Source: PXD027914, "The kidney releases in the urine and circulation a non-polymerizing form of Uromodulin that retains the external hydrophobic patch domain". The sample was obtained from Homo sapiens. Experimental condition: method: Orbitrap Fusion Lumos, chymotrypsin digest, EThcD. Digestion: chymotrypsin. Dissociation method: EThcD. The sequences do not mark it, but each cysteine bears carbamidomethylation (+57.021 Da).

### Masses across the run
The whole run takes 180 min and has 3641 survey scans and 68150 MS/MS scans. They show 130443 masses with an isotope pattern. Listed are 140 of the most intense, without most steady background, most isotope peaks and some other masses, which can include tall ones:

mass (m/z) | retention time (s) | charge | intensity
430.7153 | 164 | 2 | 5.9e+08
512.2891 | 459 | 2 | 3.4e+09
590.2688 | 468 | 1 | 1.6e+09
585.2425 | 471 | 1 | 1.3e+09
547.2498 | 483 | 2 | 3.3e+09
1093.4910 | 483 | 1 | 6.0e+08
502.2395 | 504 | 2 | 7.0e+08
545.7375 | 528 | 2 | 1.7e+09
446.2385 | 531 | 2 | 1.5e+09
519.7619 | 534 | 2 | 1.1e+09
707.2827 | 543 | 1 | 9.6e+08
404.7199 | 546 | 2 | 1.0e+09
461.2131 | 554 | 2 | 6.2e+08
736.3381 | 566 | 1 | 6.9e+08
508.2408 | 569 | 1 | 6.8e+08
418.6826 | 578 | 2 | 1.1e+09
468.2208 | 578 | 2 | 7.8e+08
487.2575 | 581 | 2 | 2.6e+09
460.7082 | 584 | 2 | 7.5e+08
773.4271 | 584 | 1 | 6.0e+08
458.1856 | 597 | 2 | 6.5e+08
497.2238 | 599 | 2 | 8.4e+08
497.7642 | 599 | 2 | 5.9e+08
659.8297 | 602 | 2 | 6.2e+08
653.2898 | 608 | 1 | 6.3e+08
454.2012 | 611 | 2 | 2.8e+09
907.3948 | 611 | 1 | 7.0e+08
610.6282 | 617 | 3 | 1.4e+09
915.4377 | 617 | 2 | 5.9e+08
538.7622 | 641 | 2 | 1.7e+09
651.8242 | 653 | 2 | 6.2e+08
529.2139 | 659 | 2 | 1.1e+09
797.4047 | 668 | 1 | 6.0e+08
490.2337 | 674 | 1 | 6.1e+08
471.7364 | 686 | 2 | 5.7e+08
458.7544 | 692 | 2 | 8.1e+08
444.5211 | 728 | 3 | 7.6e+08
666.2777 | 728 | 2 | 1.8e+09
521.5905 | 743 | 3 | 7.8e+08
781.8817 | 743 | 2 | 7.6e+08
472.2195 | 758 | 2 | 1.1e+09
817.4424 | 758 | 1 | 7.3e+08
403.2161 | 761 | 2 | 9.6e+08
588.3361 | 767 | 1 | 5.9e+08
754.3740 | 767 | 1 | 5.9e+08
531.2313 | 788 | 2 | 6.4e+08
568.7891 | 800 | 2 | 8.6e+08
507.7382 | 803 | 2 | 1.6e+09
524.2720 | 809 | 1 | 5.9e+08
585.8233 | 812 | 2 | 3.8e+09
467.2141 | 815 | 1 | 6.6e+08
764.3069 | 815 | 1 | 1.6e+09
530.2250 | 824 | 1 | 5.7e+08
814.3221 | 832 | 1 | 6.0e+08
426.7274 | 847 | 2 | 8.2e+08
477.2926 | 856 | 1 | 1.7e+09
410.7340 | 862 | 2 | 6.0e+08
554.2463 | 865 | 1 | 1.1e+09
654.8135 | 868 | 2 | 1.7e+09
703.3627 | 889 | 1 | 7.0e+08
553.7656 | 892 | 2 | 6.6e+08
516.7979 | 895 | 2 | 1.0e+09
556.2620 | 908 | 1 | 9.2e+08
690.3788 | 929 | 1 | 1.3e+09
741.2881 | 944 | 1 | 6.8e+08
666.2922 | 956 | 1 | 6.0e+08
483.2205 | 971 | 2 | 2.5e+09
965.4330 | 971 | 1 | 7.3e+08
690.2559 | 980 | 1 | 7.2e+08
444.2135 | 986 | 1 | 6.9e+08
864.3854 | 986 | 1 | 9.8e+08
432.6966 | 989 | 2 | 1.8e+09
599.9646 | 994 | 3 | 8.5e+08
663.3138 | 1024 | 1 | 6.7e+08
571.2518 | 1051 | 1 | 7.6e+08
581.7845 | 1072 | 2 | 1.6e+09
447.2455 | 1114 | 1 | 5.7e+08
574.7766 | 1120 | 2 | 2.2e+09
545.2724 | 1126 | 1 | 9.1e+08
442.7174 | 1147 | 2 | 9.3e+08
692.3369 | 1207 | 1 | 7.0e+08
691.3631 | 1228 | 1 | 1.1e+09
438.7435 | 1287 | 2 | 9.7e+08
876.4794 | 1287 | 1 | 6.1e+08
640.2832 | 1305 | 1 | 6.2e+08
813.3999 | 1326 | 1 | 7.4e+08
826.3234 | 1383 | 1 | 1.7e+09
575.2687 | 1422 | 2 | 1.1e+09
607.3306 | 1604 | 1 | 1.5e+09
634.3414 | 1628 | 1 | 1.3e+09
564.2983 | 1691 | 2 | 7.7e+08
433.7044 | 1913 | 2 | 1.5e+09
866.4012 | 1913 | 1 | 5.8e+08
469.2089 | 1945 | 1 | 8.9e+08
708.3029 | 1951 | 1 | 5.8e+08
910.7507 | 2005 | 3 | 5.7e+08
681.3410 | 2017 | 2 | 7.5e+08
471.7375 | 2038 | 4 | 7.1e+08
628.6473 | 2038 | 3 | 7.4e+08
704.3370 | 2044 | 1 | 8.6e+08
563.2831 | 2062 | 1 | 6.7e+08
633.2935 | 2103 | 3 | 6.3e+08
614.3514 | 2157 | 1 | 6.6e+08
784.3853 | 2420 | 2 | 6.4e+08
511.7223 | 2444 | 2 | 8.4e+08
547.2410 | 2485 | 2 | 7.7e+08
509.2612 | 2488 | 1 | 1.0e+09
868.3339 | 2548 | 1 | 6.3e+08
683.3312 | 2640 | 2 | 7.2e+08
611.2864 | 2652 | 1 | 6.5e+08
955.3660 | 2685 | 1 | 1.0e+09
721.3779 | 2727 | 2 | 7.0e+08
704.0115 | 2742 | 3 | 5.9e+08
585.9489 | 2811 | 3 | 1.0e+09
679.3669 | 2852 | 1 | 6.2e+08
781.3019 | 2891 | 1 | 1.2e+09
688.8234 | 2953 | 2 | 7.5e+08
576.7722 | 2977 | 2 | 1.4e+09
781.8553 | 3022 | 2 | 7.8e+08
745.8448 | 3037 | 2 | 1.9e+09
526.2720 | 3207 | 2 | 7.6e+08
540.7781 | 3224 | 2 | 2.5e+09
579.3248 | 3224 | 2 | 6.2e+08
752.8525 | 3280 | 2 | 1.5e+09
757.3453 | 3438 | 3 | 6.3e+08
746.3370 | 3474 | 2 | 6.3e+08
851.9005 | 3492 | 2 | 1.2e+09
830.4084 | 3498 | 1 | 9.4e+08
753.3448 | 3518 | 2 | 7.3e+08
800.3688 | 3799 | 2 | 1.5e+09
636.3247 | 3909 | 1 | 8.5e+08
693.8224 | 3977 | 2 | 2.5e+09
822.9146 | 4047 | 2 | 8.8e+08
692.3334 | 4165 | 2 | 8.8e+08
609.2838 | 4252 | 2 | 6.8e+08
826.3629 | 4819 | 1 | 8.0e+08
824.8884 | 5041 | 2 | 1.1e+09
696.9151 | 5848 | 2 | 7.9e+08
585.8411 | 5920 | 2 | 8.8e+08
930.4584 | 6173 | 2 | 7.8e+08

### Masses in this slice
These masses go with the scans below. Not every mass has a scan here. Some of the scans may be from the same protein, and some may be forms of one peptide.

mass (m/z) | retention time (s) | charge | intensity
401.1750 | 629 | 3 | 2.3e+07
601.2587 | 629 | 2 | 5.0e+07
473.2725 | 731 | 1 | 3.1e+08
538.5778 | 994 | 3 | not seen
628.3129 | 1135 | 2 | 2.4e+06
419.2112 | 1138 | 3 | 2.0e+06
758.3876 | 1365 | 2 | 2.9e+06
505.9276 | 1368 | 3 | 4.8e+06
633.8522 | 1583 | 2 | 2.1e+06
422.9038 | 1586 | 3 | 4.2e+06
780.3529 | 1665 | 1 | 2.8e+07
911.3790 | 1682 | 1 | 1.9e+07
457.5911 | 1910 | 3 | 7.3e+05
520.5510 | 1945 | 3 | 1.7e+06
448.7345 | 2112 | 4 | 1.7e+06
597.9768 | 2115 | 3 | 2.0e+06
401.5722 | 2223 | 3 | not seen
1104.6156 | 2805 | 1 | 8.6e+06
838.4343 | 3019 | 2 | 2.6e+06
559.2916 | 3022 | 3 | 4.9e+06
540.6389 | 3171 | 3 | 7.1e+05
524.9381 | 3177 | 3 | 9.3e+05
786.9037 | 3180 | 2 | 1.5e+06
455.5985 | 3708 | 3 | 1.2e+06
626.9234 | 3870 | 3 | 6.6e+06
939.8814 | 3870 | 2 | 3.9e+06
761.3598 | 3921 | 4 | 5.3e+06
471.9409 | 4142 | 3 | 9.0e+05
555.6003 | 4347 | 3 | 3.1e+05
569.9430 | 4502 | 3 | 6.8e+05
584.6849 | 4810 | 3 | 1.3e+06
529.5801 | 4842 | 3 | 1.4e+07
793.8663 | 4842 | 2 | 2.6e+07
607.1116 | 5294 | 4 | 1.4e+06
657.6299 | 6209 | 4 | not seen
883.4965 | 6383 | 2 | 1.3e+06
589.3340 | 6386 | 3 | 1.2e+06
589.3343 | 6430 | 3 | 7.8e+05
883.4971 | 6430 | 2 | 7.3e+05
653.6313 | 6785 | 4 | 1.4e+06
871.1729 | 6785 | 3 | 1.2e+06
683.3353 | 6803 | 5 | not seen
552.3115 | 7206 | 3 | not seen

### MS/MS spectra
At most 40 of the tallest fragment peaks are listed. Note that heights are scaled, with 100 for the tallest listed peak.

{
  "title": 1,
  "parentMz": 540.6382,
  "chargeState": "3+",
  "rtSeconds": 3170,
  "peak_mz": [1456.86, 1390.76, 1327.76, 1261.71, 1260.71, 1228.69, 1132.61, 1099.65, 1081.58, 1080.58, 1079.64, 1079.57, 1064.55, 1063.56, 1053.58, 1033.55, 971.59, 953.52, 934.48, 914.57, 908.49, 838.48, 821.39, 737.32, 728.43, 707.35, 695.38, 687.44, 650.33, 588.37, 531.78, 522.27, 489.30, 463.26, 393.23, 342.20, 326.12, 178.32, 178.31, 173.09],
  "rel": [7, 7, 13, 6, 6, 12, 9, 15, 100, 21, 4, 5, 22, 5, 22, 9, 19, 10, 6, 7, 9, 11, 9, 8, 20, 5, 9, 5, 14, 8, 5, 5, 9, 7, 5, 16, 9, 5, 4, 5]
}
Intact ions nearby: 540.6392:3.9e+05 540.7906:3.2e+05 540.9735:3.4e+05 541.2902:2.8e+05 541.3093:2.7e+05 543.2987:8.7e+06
Annotation: z(3) 393.23, c(4) 489.30, z(4) 522.27, c(5) 588.37, z(5) 650.33, c(6) 687.44, z(12)(2+) 695.38, z(6) 707.35, c(13)(2+) 728.43, z(7) 821.39, c(8) 914.57, z(8) 934.48, c(9) 971.59, z(9) 1033.55, c(10) 1099.65, z(10) 1132.61, c(11) 1228.69, z(11) 1260.71, z(11)+H 1261.71, c(12) 1327.76, z(12)+H 1390.76
Candidates:
  TIEKVVINGQEVKY (secure, 99%)
From: Leukotriene A-4 hydrolase (LTA4H, P09960)

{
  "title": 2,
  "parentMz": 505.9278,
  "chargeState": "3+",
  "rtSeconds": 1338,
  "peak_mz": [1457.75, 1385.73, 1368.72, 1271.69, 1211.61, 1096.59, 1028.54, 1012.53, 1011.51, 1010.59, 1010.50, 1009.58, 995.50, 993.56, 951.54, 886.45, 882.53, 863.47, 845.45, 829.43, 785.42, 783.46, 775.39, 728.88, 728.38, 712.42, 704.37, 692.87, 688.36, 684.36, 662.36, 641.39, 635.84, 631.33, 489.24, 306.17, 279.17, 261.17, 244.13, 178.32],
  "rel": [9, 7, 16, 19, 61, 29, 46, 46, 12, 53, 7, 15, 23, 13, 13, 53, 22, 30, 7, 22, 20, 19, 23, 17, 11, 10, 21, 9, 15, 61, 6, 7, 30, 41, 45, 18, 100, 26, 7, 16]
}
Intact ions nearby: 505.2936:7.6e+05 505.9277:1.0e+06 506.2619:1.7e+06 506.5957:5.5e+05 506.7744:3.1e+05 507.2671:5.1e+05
Annotation: z(2) 306.17, c(4) 489.24, z(5) 631.33, z(11)(2+) 635.84, c(12)(2+) 684.36, z(6) 688.36, z(12)(2+) 692.87, y(6) 704.37, z(7) 775.39, c(7) 829.43, c(8) 886.45, z(9) 1028.54, c(10) 1096.59, c(11) 1211.61, z(11)+H 1271.69, z(12)+H 1385.73
Candidates:
  DNNKRPSGIPDRF (secure, 99%)
From: Immunoglobulin lambda variable 1-51 (IGLV1-51, P01701)

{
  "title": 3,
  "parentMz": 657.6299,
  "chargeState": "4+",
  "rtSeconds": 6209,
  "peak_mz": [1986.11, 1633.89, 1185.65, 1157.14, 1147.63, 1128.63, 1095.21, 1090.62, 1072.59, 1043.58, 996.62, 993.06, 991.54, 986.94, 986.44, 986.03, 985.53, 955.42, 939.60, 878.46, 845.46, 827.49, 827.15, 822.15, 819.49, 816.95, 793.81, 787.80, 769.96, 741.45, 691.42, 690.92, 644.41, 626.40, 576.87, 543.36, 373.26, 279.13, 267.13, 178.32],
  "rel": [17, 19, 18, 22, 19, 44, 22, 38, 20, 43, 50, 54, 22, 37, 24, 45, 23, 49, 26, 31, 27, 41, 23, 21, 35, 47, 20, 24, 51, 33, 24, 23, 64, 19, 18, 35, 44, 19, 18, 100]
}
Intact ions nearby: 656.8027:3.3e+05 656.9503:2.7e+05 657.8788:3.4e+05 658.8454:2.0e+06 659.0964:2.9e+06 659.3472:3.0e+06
Annotation: y(2) 267.13, c(4) 373.26, c(6) 543.36, c(12)(2+) 576.87, c(13)(2+) 626.40, c(7) 644.41, c(14)(2+) 690.92, c(14)(2+) 13C 691.42, c(15)(2+) 741.45, c(16)(2+) 769.96, b(24)(3+) 787.80, z(15)(2+) 816.95, c(17)(2+) 819.49, c(25)(3+) 827.15, c(25)(3+) 13C 827.49, z(16)(2+) 845.46, z(8) 878.46, c(10) 939.60, z(9) 991.54, z(19)(2+) 993.06, c(11) 996.62, z(20)(2+) 1043.58, z(10) 1090.62, z(22)(2+) 1128.63, z(11) 1147.63, z(23)(2+) 1157.14, z(24)(2+) 1185.65, z(15)+H 1633.89, z(19)+H 1986.11
Candidates:
  KIGGIGTVPVGRVETGVLKPGM(+15.99)VVTF (secure, 98%)
From: Elongation factor 1-alpha 1 (EEF1A1, P68104) (or a close relative)

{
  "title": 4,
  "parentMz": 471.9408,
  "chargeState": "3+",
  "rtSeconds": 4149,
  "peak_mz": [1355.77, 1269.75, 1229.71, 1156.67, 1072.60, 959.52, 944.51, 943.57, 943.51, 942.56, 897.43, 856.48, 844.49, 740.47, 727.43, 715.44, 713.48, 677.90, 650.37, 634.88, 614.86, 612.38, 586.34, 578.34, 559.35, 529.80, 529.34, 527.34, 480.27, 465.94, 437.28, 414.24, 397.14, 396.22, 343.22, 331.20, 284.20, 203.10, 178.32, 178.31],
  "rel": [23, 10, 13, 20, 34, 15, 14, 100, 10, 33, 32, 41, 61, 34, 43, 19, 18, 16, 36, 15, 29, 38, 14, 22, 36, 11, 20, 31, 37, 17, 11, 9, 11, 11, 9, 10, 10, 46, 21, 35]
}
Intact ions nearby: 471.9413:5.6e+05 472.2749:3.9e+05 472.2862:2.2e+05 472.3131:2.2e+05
Annotation: z(3) 343.22, b(7)(2+) 414.24, b(4)-H2O 437.28, prec-H2O(3+) 465.94, y(8)(2+) 480.27, y(9)(2+) 529.80, c(5) 559.35, z(10)(2+) 578.34, y(10)(2+) 586.34, c(10)(2+) 614.86, z(11)(2+) 634.88, c(11)(2+) 650.37, z(6) 727.43, c(7) 844.49, z(7) 856.48, z(8) 943.51, y(8) 959.52, c(9) 1072.60, z(10)+H 1156.67, z(11)+H 1269.75
Candidates:
  EILVSERDIRAL (secure, 99%)
From: Transmembrane protein 132A (TMEM132A, Q24JP5)

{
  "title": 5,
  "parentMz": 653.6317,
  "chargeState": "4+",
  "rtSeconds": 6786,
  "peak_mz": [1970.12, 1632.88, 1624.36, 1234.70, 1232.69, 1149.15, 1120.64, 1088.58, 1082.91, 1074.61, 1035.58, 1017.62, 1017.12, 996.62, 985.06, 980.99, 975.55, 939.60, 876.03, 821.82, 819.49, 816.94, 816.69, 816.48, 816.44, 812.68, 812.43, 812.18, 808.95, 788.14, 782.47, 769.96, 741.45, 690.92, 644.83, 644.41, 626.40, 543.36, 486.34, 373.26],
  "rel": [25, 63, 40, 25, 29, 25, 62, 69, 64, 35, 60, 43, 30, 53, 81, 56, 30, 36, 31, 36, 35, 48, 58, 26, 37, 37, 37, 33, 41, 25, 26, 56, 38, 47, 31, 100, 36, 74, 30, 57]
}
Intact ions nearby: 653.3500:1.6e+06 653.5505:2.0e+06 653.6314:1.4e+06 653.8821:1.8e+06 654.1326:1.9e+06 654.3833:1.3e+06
Compared with scan 3, this peptide measures about 15.99 Da lighter. The peaks in common include that scan's c(7), c(10), c(11), c(13)(2+), c(14)(2+), c(15)(2+), c(16)(2+) and c(17)(2+). Moved by the same mass, divided by the ion's charge: that scan's b(24)(3+) to 782.47, c(25)(3+) to 821.82, z(9) to 975.55, z(10) to 1074.61, z(15)(2+) to 808.95.
Annotation: c(4) 373.26, c(5) 486.34, c(6) 543.36, c(13)(2+) 626.40, c(7) 644.41, c(14)(2+) 690.92, c(15)(2+) 741.45, c(16)(2+) 769.96, b(24)(3+) 782.47, c(24)(3+) 788.14, z(15)(2+) 808.95, c(17)(2+) 819.49, c(25)(3+) 821.82, c(18)(2+) 876.03, c(10) 939.60, z(9) 975.55, z(19)(2+) 985.06, c(11) 996.62, c(21)(2+) 1017.12, c(21)(2+) 13C 1017.62, z(20)(2+) 1035.58, z(10) 1074.61, z(22)(2+) 1120.64, z(23)(2+) 1149.15, z(12) 1232.69, z(19)+H 1970.12
Candidates:
  KIGGIGTVPVGRVETGVLKPGMVVTF (secure, 99%)
From: Elongation factor 1-alpha 1 (EEF1A1, P68104) (or a close relative)

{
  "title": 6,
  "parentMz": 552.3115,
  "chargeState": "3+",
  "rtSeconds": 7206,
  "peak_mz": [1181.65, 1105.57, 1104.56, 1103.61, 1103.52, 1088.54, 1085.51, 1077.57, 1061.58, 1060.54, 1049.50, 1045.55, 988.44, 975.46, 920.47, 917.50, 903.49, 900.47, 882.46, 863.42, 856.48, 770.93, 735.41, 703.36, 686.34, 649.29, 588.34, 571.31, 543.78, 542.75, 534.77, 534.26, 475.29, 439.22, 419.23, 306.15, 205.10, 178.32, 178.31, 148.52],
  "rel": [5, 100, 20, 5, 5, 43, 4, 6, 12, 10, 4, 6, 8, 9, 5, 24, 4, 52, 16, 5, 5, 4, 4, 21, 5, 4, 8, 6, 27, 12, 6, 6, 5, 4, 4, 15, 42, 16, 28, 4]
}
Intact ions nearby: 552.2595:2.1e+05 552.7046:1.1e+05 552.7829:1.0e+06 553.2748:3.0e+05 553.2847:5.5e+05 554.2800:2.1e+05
Annotation: c(4) 475.29, c(12)(2+) 735.41, c(13)(2+) 770.93, c(7) 903.49, z(10) 1181.65
Candidates:
  SLKEWLENIPKNAL (probable, 90%)
From: SLIT and NTRK-like protein 1 (SLITRK1, Q96PX8)

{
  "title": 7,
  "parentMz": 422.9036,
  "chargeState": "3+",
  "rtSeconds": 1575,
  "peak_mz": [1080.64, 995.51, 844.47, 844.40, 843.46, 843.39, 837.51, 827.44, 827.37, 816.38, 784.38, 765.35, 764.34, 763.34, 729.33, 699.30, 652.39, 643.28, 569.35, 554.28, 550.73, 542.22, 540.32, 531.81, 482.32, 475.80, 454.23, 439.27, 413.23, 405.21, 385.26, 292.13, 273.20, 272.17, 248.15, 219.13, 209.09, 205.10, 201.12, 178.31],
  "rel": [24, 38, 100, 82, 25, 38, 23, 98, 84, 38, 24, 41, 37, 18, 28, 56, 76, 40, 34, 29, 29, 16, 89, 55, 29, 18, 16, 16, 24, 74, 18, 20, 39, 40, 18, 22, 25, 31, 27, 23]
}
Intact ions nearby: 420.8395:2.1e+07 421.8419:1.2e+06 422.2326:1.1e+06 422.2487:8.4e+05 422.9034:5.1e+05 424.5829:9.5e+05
Annotation: y(1) 205.10, c(2) 273.20, c(9)(2+) 475.80, b(10)(2+) 531.81, c(10)(2+) 540.32, c(6) 652.39, c(8) 837.51, z(9) 995.51
Candidates:
  VRQPPGKGLEW (secure, 99%)
From: Immunoglobulin heavy variable 4-4 (IGHV4-4, A0A075B6R2)

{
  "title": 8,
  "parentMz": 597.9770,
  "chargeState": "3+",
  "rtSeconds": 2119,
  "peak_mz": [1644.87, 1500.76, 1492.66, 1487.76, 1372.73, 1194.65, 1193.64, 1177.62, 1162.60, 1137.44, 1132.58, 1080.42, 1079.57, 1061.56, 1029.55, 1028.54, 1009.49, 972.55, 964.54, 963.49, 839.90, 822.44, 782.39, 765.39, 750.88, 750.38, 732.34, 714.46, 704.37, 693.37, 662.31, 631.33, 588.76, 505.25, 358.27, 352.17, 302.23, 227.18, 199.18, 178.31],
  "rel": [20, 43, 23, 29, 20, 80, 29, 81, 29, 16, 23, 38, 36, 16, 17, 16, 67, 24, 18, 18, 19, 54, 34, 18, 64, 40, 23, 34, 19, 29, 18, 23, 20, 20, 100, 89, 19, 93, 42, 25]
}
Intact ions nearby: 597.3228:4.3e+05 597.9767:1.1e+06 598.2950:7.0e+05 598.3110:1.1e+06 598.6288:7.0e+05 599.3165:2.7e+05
Relative to scan 2, this peptide measures about 276.15 Da heavier. The peaks in common include that scan's y(6), z(5) and z(9). Shifted by that mass, divided by the ion's charge: that scan's c(4) to 765.39 (c(6) here), c(8) to 1162.60 (c(10) here), c(10) to 1372.73 (c(12) here), c(11) to 1487.76 (c(13) here), c(12)(2+) to 822.44 (c(14)(2+) here).
Annotation: z(5) 631.33, y(6) 704.37, z(13)(2+) 750.38, z(13)(2+) 13C 750.88, c(6) 765.39, c(14)(2+) 822.44, z(9) 1028.54, z(9)+H 1029.55, c(10) 1162.60, c(12) 1372.73, c(13) 1487.76, z(13)+H 1500.76
Candidates:
  IYDNNKRPSGIPDRF (secure, 99%)
From: Immunoglobulin lambda variable 1-51 (IGLV1-51, P01701)

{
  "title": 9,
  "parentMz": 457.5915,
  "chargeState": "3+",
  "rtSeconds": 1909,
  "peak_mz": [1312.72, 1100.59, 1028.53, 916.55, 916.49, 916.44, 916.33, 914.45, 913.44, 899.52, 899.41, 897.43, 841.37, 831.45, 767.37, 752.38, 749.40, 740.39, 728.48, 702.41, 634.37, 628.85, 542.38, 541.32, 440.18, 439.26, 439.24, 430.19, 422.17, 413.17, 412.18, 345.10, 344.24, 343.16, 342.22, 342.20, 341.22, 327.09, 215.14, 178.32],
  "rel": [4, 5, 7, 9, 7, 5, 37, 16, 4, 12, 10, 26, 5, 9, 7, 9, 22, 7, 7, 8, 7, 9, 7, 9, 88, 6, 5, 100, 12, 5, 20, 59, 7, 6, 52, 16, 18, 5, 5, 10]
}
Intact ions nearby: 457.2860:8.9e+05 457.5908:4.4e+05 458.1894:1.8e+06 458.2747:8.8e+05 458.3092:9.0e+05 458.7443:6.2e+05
Annotation: c(3) 344.24, z(5) 541.32, c(5) 542.38, c(11)(2+) 628.85, c(6) 702.41, c(7) 831.45, z(9) 1028.53, c(10) 1100.59
Candidates:
  IGRVVCEAPTRL (probable, 90%)
From: SLIT and NTRK-like protein 1 (SLITRK1, Q96PX8)

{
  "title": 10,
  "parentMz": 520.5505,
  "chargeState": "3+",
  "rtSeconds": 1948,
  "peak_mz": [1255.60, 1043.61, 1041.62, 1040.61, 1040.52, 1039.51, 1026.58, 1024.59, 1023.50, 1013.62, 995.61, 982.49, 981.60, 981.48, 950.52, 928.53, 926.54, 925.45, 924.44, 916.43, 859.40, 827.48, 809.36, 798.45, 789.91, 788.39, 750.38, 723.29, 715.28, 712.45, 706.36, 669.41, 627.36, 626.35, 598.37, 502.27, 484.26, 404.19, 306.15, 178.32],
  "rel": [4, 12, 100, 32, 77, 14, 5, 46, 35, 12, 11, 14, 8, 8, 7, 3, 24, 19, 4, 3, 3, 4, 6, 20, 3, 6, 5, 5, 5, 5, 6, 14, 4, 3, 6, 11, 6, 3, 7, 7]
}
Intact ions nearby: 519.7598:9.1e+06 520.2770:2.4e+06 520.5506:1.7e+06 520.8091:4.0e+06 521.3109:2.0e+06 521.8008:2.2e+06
Annotation: -
Candidates: unidentified

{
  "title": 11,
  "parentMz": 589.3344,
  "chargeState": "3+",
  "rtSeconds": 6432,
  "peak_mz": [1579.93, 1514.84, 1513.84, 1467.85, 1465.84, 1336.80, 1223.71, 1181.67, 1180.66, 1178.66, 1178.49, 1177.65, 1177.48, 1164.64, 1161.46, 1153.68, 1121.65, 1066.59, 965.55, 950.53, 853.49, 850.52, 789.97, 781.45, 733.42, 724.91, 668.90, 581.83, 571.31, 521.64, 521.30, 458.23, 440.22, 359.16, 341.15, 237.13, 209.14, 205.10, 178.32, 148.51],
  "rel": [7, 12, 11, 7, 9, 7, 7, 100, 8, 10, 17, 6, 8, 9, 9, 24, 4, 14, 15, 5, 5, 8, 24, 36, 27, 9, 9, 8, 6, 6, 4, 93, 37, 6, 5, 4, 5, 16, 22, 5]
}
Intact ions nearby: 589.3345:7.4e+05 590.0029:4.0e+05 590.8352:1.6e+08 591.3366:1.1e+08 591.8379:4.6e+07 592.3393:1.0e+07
Annotation: y(1) 205.10, a(2) 209.14, b(2) 237.13, c(12)(2+) 668.90, b(13)(2+) 724.91, c(13)(2+) 733.42, b(14)(2+) 781.45, c(14)(2+) 789.97, c(10)-H 1121.65, c(11) 1223.71, c(12) 1336.80, c(13) 1465.84, z(13) 1513.84, z(13)+H 1514.84
Candidates:
  HVKSLPTQTITIELW (probable, 90%)
From: Sushi domain-containing protein 2 (SUSD2, Q9UGT4)

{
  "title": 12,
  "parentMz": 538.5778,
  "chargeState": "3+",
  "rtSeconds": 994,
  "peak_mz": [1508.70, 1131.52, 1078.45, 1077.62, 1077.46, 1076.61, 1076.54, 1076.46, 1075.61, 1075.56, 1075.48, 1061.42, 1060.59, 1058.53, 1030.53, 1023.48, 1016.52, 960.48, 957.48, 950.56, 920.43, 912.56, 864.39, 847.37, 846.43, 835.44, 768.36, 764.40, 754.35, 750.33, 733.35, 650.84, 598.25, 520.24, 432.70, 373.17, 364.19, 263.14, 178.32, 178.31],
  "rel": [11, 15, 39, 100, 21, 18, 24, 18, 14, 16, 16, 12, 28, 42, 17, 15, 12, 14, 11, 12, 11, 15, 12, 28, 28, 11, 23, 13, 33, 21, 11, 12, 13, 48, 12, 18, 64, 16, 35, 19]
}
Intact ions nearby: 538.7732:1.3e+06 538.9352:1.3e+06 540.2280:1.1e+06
Annotation: z(5) 598.25, c(14)(2+) 750.33, z(7) 768.36, c(8) 847.37, z(10) 1023.48, c(11) 1131.52
Candidates:
  CNDGKTPGAVNACHL (probable, 90%)
From: Lysozyme C (LYZ, P61626)

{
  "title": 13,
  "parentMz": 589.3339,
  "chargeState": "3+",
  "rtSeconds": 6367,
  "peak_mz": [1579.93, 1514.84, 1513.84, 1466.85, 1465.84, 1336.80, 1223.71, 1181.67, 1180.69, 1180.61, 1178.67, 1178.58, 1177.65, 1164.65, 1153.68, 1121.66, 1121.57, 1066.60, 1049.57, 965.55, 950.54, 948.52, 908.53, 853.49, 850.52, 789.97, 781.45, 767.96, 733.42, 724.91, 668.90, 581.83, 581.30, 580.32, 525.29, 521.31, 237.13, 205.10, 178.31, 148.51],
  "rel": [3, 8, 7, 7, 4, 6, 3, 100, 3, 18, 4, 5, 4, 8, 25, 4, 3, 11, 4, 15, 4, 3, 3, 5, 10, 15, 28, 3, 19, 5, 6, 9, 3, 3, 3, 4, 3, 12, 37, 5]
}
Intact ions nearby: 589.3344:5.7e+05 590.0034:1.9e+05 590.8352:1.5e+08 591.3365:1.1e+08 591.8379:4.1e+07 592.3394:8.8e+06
The same precursor as scan 11. The peaks in common include scan 11's c(11), c(12), c(12)(2+), c(13), c(13)(2+), c(14)(2+), y(1) and z(13).
Annotation: y(1) 205.10, b(2) 237.13, c(12)(2+) 668.90, b(13)(2+) 724.91, c(13)(2+) 733.42, b(14)(2+) 781.45, c(14)(2+) 789.97, c(8) 908.53, c(10)-H 1121.66, c(11) 1223.71, c(12) 1336.80, c(13) 1465.84, c(13) 13C 1466.85, z(13) 1513.84, z(13)+H 1514.84
Candidates:
  HVKSLPTQTITIELW (probable, 90%)
From: Sushi domain-containing protein 2 (SUSD2, Q9UGT4)

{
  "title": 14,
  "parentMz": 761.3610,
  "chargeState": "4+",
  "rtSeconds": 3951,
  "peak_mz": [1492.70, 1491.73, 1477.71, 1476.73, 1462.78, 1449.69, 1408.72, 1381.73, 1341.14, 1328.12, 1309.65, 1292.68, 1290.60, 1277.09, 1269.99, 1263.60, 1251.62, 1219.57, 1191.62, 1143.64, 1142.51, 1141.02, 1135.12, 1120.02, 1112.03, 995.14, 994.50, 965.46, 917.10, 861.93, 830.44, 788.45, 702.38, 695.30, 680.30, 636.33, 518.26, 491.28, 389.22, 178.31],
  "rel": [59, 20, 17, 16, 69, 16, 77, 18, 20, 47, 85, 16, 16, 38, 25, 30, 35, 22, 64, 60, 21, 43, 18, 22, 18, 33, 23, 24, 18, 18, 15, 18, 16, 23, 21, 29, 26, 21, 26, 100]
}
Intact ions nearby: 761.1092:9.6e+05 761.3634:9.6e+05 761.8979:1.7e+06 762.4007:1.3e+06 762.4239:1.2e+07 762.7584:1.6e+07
Annotation: c(3) 389.22, z(4) 491.28, c(4) 518.26, c(6) 702.38, c(7) 830.44, c(16)(2+) 861.93, c(26)(3+) 965.46, c(22)(2+) 1219.57, z(23)(2+) 1263.60, c(23)(2+) 1277.09, z(24)(2+) 1328.12, c(24)(2+) 1341.14
Candidates:
  EKNEAIQAAHDAVAQEGQCRVDDKVNF (probable, 90%)
From: Ubiquitin carboxyl-terminal hydrolase isozyme L1 (UCHL1, P09936)

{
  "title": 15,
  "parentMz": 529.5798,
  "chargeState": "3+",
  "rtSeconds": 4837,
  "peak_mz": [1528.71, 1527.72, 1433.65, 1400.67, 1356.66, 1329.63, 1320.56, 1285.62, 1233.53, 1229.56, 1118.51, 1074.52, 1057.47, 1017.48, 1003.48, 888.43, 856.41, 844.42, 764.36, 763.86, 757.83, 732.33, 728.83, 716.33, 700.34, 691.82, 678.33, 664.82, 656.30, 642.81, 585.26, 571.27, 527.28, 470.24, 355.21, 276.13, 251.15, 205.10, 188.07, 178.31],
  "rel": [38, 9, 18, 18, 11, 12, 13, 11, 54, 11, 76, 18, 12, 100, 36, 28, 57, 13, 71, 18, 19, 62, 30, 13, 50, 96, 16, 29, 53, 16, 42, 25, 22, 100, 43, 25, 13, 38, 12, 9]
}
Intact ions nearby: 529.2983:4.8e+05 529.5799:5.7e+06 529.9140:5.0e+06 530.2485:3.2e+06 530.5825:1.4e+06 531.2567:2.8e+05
Annotation: y(1) 205.10, b(2) 251.15, y(2) 276.13, c(3) 355.21, c(4) 470.24, z(5) 571.27, c(5) 585.26, b(11)(2+) 656.30, c(11)(2+) 664.82, b(12)(2+) 691.82, c(12)(2+) 700.34, y(6) 716.33, c(6) 732.33, z(7) 856.41, c(7) 888.43, z(8) 1003.48, c(8) 1017.48, z(9) 1118.51, c(10) 1229.56, z(10) 1233.53, z(11) 1320.56, z(12) 1433.65
Candidates:
  HLSDDFREDPVAW (secure, 99%)
From: Sushi domain-containing protein 2 (SUSD2, Q9UGT4)

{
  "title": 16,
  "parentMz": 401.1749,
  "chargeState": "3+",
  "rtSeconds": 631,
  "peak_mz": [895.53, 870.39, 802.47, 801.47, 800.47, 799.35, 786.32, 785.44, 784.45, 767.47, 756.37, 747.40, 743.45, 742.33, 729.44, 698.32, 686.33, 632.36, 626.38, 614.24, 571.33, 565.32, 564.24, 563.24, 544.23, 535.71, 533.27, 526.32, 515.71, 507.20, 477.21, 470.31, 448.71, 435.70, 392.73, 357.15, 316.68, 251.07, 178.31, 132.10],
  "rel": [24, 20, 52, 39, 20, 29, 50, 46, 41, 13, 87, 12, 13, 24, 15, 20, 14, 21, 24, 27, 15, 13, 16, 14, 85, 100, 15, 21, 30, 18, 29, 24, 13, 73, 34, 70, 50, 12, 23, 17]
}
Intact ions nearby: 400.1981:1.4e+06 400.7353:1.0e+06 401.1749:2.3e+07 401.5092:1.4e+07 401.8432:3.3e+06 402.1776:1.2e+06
Annotation: y(1) 132.10, c(3) 357.15, c(8)(2+) 435.70, y(5) 477.21, b(9)(2+) 507.20, c(9)(2+) 515.71, b(10)(2+) 535.71, c(10)(2+) 544.23, c(5) 614.24, c(6) 742.33, c(7) 799.35, c(8) 870.39
Candidates:
  SDHCPKGACGL (secure, 99%)
From: Vitelline membrane outer layer protein 1 homolog (VMO1, Q7Z5L0)

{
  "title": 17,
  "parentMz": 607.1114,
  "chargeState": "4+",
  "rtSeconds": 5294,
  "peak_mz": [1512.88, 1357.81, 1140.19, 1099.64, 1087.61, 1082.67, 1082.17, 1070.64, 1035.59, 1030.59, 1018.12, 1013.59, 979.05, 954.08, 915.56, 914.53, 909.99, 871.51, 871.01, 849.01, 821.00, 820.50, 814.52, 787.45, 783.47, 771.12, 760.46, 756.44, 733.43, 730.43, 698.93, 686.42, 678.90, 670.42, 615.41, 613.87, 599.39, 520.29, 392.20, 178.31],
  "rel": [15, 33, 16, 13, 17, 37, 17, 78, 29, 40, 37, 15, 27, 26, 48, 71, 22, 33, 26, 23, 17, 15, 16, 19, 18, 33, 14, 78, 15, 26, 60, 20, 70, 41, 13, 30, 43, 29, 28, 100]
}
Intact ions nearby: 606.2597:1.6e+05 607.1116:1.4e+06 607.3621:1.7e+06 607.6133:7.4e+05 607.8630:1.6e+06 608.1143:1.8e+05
Annotation: c(3) 392.20, c(4) 520.29, z(5) 599.39, c(11)(2+) 613.87, y(5) 615.41, c(12)(2+) 670.42, z(12)(2+) 678.90, z(6) 686.42, c(13)(2+) 698.93, c(6) 730.43, c(20)(3+) 733.43, c(14)(2+) 756.44, c(21)(3+) 771.12, c(7) 787.45, z(7) 814.52, z(15)(2+) 820.50, z(15)(2+) 13C 821.00, z(16)(2+) 849.01, c(16)(2+) 871.01, c(16)(2+) 13C 871.51, c(17)(2+) 914.53, z(8) 915.56, z(18)(2+) 954.08, c(18)(2+) 979.05, z(19)(2+) 1018.12, z(9) 1030.59, c(19)(2+) 1035.59, c(10) 1070.64, z(20)(2+) 1082.17, z(20)(2+) 13C 1082.67, z(10) 1087.61, c(20)(2+) 1099.64, z(12)+H 1357.81
Candidates:
  MDKKLPGIIGRIGDTKSEIKIL (secure, 99%)
From: Histamine N-methyltransferase (HNMT, P50135)

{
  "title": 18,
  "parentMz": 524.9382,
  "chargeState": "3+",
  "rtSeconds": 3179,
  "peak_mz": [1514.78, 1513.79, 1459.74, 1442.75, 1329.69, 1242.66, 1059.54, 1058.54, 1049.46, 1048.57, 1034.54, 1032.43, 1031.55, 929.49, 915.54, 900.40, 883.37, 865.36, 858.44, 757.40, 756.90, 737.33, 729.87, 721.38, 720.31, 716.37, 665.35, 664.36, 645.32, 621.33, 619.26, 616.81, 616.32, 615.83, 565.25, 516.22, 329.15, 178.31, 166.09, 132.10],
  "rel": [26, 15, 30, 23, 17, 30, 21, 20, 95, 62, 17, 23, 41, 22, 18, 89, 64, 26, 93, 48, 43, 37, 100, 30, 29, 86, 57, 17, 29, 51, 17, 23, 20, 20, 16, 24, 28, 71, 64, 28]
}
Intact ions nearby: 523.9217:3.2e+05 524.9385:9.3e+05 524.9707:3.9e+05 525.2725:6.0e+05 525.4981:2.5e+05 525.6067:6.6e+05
Annotation: y(1) 132.10, y(11)(2+) 615.83, c(6) 645.32, z(12)(2+) 664.36, c(12)(2+) 665.35, z(6) 716.37, z(13)(2+) 721.38, c(13)(2+) 729.87, c(8) 858.44, z(8) 929.49, z(9) 1058.54, z(9)+H 1059.54, c(11) 1242.66, c(12) 1329.69
Candidates:
  DNIVGERGRLDSEL (secure, 99%)
From: Keratin, type II cytoskeletal 6B (KRT6B, P04259) (or a close relative), a common contaminant

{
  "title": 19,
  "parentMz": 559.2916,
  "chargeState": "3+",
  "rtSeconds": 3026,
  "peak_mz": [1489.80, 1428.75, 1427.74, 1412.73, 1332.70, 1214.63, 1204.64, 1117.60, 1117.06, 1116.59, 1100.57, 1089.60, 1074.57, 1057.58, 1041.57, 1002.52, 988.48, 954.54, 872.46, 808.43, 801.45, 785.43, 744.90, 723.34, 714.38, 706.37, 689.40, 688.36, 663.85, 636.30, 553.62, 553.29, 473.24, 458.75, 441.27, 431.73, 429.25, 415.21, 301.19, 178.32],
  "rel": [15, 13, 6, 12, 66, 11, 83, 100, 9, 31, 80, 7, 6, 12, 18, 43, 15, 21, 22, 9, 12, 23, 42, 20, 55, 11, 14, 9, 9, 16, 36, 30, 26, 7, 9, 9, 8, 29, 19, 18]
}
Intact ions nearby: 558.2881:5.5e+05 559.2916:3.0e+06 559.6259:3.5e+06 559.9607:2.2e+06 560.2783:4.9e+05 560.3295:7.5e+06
Annotation: c(8)(2+) 429.25, z(3) 473.24, prec-H2O(3+) 553.29, prec-H2O(3+) 13C 553.62, z(4) 636.30, y(11)(2+) 663.85, c(6) 689.40, z(12)(2+) 706.37, y(12)(2+) 714.38, z(5) 723.34, c(13)(2+) 744.90, c(9) 954.54, z(8) 988.48, c(10) 1041.57, c(11) 1204.64, z(10)+H 1214.63, c(12) 1332.70, z(12)+H 1412.73, y(12) 1427.74
Candidates:
  TFTPKPAPPSYQRW (secure, 99%)
From: Sushi domain-containing protein 2 (SUSD2, Q9UGT4)

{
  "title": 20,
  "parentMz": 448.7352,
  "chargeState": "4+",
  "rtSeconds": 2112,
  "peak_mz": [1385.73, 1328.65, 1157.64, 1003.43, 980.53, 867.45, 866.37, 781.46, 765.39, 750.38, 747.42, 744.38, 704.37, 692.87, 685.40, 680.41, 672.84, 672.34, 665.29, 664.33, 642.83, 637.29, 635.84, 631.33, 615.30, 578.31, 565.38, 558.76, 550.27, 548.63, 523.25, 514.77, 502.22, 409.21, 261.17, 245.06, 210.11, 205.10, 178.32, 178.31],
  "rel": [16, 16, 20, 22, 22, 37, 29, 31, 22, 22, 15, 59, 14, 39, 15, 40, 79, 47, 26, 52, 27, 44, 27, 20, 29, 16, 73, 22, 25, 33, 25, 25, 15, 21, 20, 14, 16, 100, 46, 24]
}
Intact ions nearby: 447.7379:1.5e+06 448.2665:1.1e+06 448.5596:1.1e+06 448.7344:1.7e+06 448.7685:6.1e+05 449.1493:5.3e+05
Same neutral mass as scan 8, at another charge and at about the same time. Recurring here: scan 8's c(6), y(6), z(5) and z(13)(2+).
Annotation: c(3) 409.21, z(9)(2+) 514.77, c(4) 523.25, c(14)(3+) 548.63, z(5) 631.33, z(11)(2+) 635.84, c(5) 637.29, z(12)(2+) 692.87, y(6) 704.37, c(13)(2+) 744.38, z(13)(2+) 750.38, c(6) 765.39, z(10)+H 1157.64, z(12)+H 1385.73
Candidates:
  IYDNNKRPSGIPDRF (secure, 99%)
From: Immunoglobulin lambda variable 1-51 (IGLV1-51, P01701)

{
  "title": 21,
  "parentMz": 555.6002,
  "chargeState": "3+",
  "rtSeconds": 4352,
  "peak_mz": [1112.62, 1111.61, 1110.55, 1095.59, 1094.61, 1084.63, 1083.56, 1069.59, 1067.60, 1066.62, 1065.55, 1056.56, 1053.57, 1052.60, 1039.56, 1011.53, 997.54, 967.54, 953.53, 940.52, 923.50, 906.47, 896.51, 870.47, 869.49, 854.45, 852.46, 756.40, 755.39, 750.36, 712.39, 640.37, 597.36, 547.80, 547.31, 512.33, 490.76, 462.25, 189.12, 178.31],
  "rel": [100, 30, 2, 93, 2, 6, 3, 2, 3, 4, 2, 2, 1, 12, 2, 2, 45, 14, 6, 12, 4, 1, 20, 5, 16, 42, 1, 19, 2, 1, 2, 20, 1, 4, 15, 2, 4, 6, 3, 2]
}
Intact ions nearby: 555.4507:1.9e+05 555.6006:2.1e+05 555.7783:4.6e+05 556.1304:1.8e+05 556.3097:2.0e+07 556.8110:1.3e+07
Annotation: b(14)(2+) 750.36, y(10) 1039.56
Candidates:
  HMENNGLHEIVPGAF (uncertain, 60%)
From: SLIT and NTRK-like protein 1 (SLITRK1, Q96PX8), if the peptide is right

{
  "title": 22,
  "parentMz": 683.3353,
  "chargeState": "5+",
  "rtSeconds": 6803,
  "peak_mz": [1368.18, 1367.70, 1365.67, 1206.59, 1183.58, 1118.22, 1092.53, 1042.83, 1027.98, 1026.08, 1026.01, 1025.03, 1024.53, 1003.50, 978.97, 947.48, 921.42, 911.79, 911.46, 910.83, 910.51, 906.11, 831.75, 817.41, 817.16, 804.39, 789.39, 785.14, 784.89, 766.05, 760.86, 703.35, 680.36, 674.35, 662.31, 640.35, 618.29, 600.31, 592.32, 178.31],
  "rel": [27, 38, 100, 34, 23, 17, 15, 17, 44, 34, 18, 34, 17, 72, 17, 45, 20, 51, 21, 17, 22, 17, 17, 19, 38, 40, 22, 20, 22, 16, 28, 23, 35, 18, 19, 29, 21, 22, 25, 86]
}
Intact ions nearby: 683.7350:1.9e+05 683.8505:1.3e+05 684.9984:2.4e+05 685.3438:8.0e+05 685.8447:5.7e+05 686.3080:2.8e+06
Annotation: c(5) 662.31, c(11)(2+) 680.36, z(12)(2+) 703.35, z(13)(2+) 760.86, z(19)(3+) 766.05, z(20)(3+) 804.39, c(20)(3+) 831.75, b(22)(3+) 911.79, z(8) 921.42, c(15)(2+) 947.48, y(16)(2+) 978.97, c(8) 1003.50, z(17)(2+) 1027.98, z(26)(3+) 1042.83
Candidates:
  RNMQDLVEDLKNKYEDEINKRTAAENEF (probable, 90%)
From: Keratin, type II cytoskeletal 6B (KRT6B, P04259) (or a close relative), a common contaminant

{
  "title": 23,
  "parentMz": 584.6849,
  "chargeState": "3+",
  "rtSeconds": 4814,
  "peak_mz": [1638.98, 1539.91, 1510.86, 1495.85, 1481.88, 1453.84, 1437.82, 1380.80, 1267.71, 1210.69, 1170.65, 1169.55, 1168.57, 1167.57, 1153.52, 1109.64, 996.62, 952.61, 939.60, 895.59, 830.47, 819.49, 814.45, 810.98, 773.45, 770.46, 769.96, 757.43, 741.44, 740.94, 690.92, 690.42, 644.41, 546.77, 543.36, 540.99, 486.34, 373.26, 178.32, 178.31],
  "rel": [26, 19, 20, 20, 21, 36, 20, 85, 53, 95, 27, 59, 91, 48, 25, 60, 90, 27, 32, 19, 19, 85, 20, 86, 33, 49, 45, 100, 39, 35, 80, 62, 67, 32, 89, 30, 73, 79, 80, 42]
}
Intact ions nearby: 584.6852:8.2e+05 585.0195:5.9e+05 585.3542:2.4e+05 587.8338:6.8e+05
Against scan 5, the neutral mass is about 859.46 Da lighter. Shared peaks include that scan's c(6), c(7), c(10), c(11), c(14)(2+), c(15)(2+), c(16)(2+) and c(17)(2+).
Annotation: c(4) 373.26, c(5) 486.34, c(6) 543.36, c(7) 644.41, c(14)(2+) 690.92, c(15)(2+) 741.44, z(7) 757.43, c(16)(2+) 769.96, c(16)(2+) 13C 770.46, y(7) 773.45, b(17)(2+) 810.98, z(8) 814.45, c(17)(2+) 819.49, y(8) 830.47, c(10) 939.60, c(11) 996.62, z(11) 1109.64, z(12) 1210.69, z(13) 1267.71, z(15) 1437.82, y(15) 1453.84, c(15) 1481.88, z(16)+H 1495.85, y(16) 1510.86
Candidates:
  KIGGIGTVPVGRVETGVL (secure, 99%)
From: Elongation factor 1-alpha 1 (EEF1A1, P68104) (or a close relative)

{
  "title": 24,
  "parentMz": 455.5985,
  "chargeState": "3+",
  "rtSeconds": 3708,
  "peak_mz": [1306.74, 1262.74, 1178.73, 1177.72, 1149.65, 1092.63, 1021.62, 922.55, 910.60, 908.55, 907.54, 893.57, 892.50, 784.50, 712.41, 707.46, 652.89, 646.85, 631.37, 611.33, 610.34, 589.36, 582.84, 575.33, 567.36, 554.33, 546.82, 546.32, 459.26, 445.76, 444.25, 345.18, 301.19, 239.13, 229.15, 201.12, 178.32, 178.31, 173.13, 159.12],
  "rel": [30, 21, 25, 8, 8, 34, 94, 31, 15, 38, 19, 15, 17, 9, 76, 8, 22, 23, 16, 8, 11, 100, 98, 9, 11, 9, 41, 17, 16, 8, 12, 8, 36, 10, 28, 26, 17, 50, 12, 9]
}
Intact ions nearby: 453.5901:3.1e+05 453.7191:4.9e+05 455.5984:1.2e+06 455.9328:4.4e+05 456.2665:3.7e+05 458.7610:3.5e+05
Annotation: a(2) 173.13, b(2) 201.12, b(4) 345.18, z(3) 444.25, c(5) 459.26, z(9)(2+) 546.32, y(9)(2+) 554.33, y(10)(2+) 582.84, c(11)(2+) 589.36, z(11)(2+) 631.37, c(7) 712.41, z(7) 907.54, z(7)+H 908.55, c(9) 922.55, c(10) 1021.62, z(9)+H 1092.63, c(11) 1177.72, z(11)+H 1262.74
Candidates:
  SLGSPRPLPVRW (secure, 99%)
From: Kinesin-like protein KIF12 (KIF12, Q96FN5)

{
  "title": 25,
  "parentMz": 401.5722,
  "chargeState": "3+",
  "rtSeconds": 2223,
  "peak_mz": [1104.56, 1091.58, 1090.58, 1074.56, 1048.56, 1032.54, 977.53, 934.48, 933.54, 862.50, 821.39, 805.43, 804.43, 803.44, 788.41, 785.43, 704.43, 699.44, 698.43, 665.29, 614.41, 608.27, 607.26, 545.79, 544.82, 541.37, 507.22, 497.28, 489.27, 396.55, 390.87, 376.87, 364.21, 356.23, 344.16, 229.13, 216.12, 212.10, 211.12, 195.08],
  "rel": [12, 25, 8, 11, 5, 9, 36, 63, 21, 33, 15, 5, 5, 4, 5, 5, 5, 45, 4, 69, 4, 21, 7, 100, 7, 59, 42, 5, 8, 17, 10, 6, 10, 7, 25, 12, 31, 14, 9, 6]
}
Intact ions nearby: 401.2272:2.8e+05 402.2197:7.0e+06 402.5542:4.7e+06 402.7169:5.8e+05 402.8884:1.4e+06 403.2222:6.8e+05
Annotation: c(10)(2+) 544.82, z(6) 704.43
Candidates:
  TGVPQHVPVRL (uncertain, 60%)
From: Transmembrane protein 132A (TMEM132A, Q24JP5), if the peptide is right

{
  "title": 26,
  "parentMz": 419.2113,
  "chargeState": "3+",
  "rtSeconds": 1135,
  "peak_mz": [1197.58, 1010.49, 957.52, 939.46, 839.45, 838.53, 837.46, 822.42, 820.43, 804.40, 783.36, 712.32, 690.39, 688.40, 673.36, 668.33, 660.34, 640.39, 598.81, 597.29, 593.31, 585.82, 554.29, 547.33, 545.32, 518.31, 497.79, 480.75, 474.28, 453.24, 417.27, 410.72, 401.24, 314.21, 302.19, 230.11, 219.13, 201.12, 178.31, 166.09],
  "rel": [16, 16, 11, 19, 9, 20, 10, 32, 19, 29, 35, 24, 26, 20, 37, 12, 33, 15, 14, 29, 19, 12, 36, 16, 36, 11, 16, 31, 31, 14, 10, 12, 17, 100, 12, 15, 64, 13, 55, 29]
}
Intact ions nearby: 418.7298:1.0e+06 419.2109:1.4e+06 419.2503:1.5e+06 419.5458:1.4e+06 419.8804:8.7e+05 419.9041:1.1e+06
Annotation: y(1) 166.09, b(2) 230.11, z(3) 453.24, c(4) 474.28, c(9)(2+) 480.75, c(5) 545.32, c(10)(2+) 554.29, z(5) 597.29, c(6) 660.34, z(6) 712.32, z(7) 783.36, c(8) 804.40, z(8) 939.46, z(9) 1010.49
Candidates:
  TQARADSGRFF (secure, 99%)
From: Sushi domain-containing protein 2 (SUSD2, Q9UGT4)

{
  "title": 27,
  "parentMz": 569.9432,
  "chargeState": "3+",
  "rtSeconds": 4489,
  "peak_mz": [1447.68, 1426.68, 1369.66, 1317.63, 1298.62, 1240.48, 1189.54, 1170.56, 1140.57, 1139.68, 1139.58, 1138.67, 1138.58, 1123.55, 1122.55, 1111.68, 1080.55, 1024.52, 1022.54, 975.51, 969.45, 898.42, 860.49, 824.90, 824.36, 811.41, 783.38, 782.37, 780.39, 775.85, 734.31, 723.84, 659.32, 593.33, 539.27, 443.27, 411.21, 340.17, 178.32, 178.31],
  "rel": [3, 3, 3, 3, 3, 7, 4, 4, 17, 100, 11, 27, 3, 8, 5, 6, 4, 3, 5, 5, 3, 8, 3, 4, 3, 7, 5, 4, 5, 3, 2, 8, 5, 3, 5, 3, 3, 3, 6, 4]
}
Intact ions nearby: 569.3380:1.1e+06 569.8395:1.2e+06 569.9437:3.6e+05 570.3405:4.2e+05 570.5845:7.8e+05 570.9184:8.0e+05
Annotation: c(4) 340.17, c(5) 411.21, c(6) 539.27, y(5) 593.33, c(13)(2+) 659.32, c(14)(2+) 723.84, c(15)(2+) 780.39, z(14)(2+) 782.37, c(8) 783.38, z(7) 811.41, c(9) 898.42, c(10) 969.45, z(10) 1170.56, c(12) 1189.54, z(11) 1298.62, c(13) 1317.63, z(12) 1369.66, z(13) 1426.68
Candidates:
  GAHGAQFPDAYGKELF (secure, 99%)
From: Transmembrane protein 256 (TMEM256, Q8N2U0)

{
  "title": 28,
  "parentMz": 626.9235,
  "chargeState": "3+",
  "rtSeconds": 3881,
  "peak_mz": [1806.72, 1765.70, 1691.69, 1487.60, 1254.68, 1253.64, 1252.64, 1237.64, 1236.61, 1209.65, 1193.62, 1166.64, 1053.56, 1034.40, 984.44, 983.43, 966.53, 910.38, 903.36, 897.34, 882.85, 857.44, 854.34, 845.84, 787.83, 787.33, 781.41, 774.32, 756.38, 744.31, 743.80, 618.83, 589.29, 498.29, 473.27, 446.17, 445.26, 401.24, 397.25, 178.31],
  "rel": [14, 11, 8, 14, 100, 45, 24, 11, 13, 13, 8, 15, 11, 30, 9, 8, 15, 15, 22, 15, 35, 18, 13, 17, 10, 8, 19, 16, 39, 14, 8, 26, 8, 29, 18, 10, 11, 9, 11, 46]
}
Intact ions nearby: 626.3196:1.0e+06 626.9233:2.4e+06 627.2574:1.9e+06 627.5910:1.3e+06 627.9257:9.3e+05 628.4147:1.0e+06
Relative to scan 16, this peptide measures about 677.25 Da heavier. Moved by the same mass, divided by the ion's charge: scan 16's c(3) to 1034.40 (c(9) here), c(8)(2+) to 774.32 (c(14)(2+) here), c(9)(2+) to 854.34 (c(15)(2+) here), c(10)(2+) to 882.85 (c(16)(2+) here).
Annotation: z(6) 589.29, z(13)(2+) 743.80, z(13)(2+) 13C 744.31, c(14)(2+) 774.32, z(15)(2+) 845.84, c(15)(2+) 854.34, c(16)(2+) 882.85, c(8) 897.34, z(16)(2+) 903.36, z(9) 983.43, z(9)+H 984.44, c(9) 1034.40, z(13)+H 1487.60, z(15)+H 1691.69, z(16)+H 1806.72
Candidates:
  GDFGDWSDHCPKGACGL (secure, 99%)
From: Vitelline membrane outer layer protein 1 homolog (VMO1, Q7Z5L0)

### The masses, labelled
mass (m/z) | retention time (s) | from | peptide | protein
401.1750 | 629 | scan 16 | SDHCPKGACGL | VMO1
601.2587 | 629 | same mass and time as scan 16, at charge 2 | SDHCPKGACGL | VMO1
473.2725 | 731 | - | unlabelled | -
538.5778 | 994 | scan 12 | CNDGKTPGAVNACHL | LYZ
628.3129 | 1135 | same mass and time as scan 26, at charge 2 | TQARADSGRFF | SUSD2
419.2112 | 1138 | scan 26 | TQARADSGRFF | SUSD2
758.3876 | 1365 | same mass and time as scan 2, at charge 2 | DNNKRPSGIPDRF | IGLV1-51
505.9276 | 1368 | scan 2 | DNNKRPSGIPDRF | IGLV1-51
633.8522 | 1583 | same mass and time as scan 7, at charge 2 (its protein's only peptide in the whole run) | VRQPPGKGLEW | IGHV4-4 (rests on one peptide)
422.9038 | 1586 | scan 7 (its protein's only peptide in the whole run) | VRQPPGKGLEW | IGHV4-4 (rests on one peptide)
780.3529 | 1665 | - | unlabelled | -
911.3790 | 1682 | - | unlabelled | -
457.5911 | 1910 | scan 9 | IGRVVCEAPTRL | SLITRK1
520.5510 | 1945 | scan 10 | unlabelled | -
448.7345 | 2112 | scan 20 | IYDNNKRPSGIPDRF | IGLV1-51
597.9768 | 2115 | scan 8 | IYDNNKRPSGIPDRF | IGLV1-51
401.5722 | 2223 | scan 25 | TGVPQHVPVRL (uncertain) | TMEM132A, if the peptide is right
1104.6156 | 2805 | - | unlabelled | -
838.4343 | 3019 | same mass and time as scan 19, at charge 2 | TFTPKPAPPSYQRW | SUSD2
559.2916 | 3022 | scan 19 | TFTPKPAPPSYQRW | SUSD2
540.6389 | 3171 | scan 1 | TIEKVVINGQEVKY | LTA4H
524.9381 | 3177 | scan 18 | DNIVGERGRLDSEL | KRT6B (or a close relative), a contaminant
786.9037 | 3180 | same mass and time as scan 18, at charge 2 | DNIVGERGRLDSEL | KRT6B (or a close relative), a contaminant
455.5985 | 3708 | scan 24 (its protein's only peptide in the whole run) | SLGSPRPLPVRW | KIF12 (rests on one peptide)
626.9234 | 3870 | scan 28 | GDFGDWSDHCPKGACGL | VMO1
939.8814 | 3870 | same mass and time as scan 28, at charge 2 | GDFGDWSDHCPKGACGL | VMO1
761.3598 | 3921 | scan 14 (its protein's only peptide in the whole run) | EKNEAIQAAHDAVAQEGQCRVDDKVNF | UCHL1 (rests on one peptide)
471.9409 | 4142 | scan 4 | EILVSERDIRAL | TMEM132A
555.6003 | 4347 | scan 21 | HMENNGLHEIVPGAF (uncertain) | SLITRK1, if the peptide is right
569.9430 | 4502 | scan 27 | GAHGAQFPDAYGKELF | TMEM256
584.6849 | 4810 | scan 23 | KIGGIGTVPVGRVETGVL | EEF1A1 (or a close relative)
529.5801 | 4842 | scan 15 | HLSDDFREDPVAW | SUSD2
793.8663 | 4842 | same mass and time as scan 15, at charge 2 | HLSDDFREDPVAW | SUSD2
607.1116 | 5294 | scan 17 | MDKKLPGIIGRIGDTKSEIKIL | HNMT
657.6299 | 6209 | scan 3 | KIGGIGTVPVGRVETGVLKPGM(+15.99)VVTF | EEF1A1 (or a close relative)
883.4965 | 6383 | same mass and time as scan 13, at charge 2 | HVKSLPTQTITIELW | SUSD2
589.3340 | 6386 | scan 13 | HVKSLPTQTITIELW | SUSD2
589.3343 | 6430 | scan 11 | HVKSLPTQTITIELW | SUSD2
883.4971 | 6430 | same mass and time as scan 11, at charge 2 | HVKSLPTQTITIELW | SUSD2
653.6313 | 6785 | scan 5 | KIGGIGTVPVGRVETGVLKPGMVVTF | EEF1A1 (or a close relative)
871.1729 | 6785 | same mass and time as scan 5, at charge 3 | KIGGIGTVPVGRVETGVLKPGMVVTF | EEF1A1 (or a close relative)
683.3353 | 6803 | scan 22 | RNMQDLVEDLKNKYEDEINKRTAAENEF | KRT6B (or a close relative), a contaminant
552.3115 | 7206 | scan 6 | SLKEWLENIPKNAL | SLITRK1

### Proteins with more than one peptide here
- Scans 2, 8 and 20: 2 peptides of Immunoglobulin lambda variable 1-51 (IGLV1-51, P01701). These scans cover residues 68-82 of its 117 residues.
- Scans 3, 5 and 23: 2 peptides of Elongation factor 1-alpha 1 (EEF1A1, P68104). These scans cover residues 255-280 of its 462 residues. Each could also come from a close relative.
- Scans 6 and 9: 2 peptides of SLIT and NTRK-like protein 1 (SLITRK1, Q96PX8). These scans cover residues 222-247 of its 696 residues. Scan 21 may belong here too.
- Scans 11, 13, 15, 19 and 26: 4 peptides of Sushi domain-containing protein 2 (SUSD2, Q9UGT4). These scans cover residues 183-197, 231-244, 276-288 and 318-328 of its 822 residues.
- Scans 16 and 28: 2 peptides of Vitelline membrane outer layer protein 1 homolog (VMO1, Q7Z5L0). These scans cover residues 160-176 of its 202 residues.
- Scans 18 and 22: 2 peptides of Keratin, type II cytoskeletal 6B (KRT6B, P04259), a common contaminant. These scans cover residues 226-267 of its 564 residues. 1 of the peptides could also come from a close relative.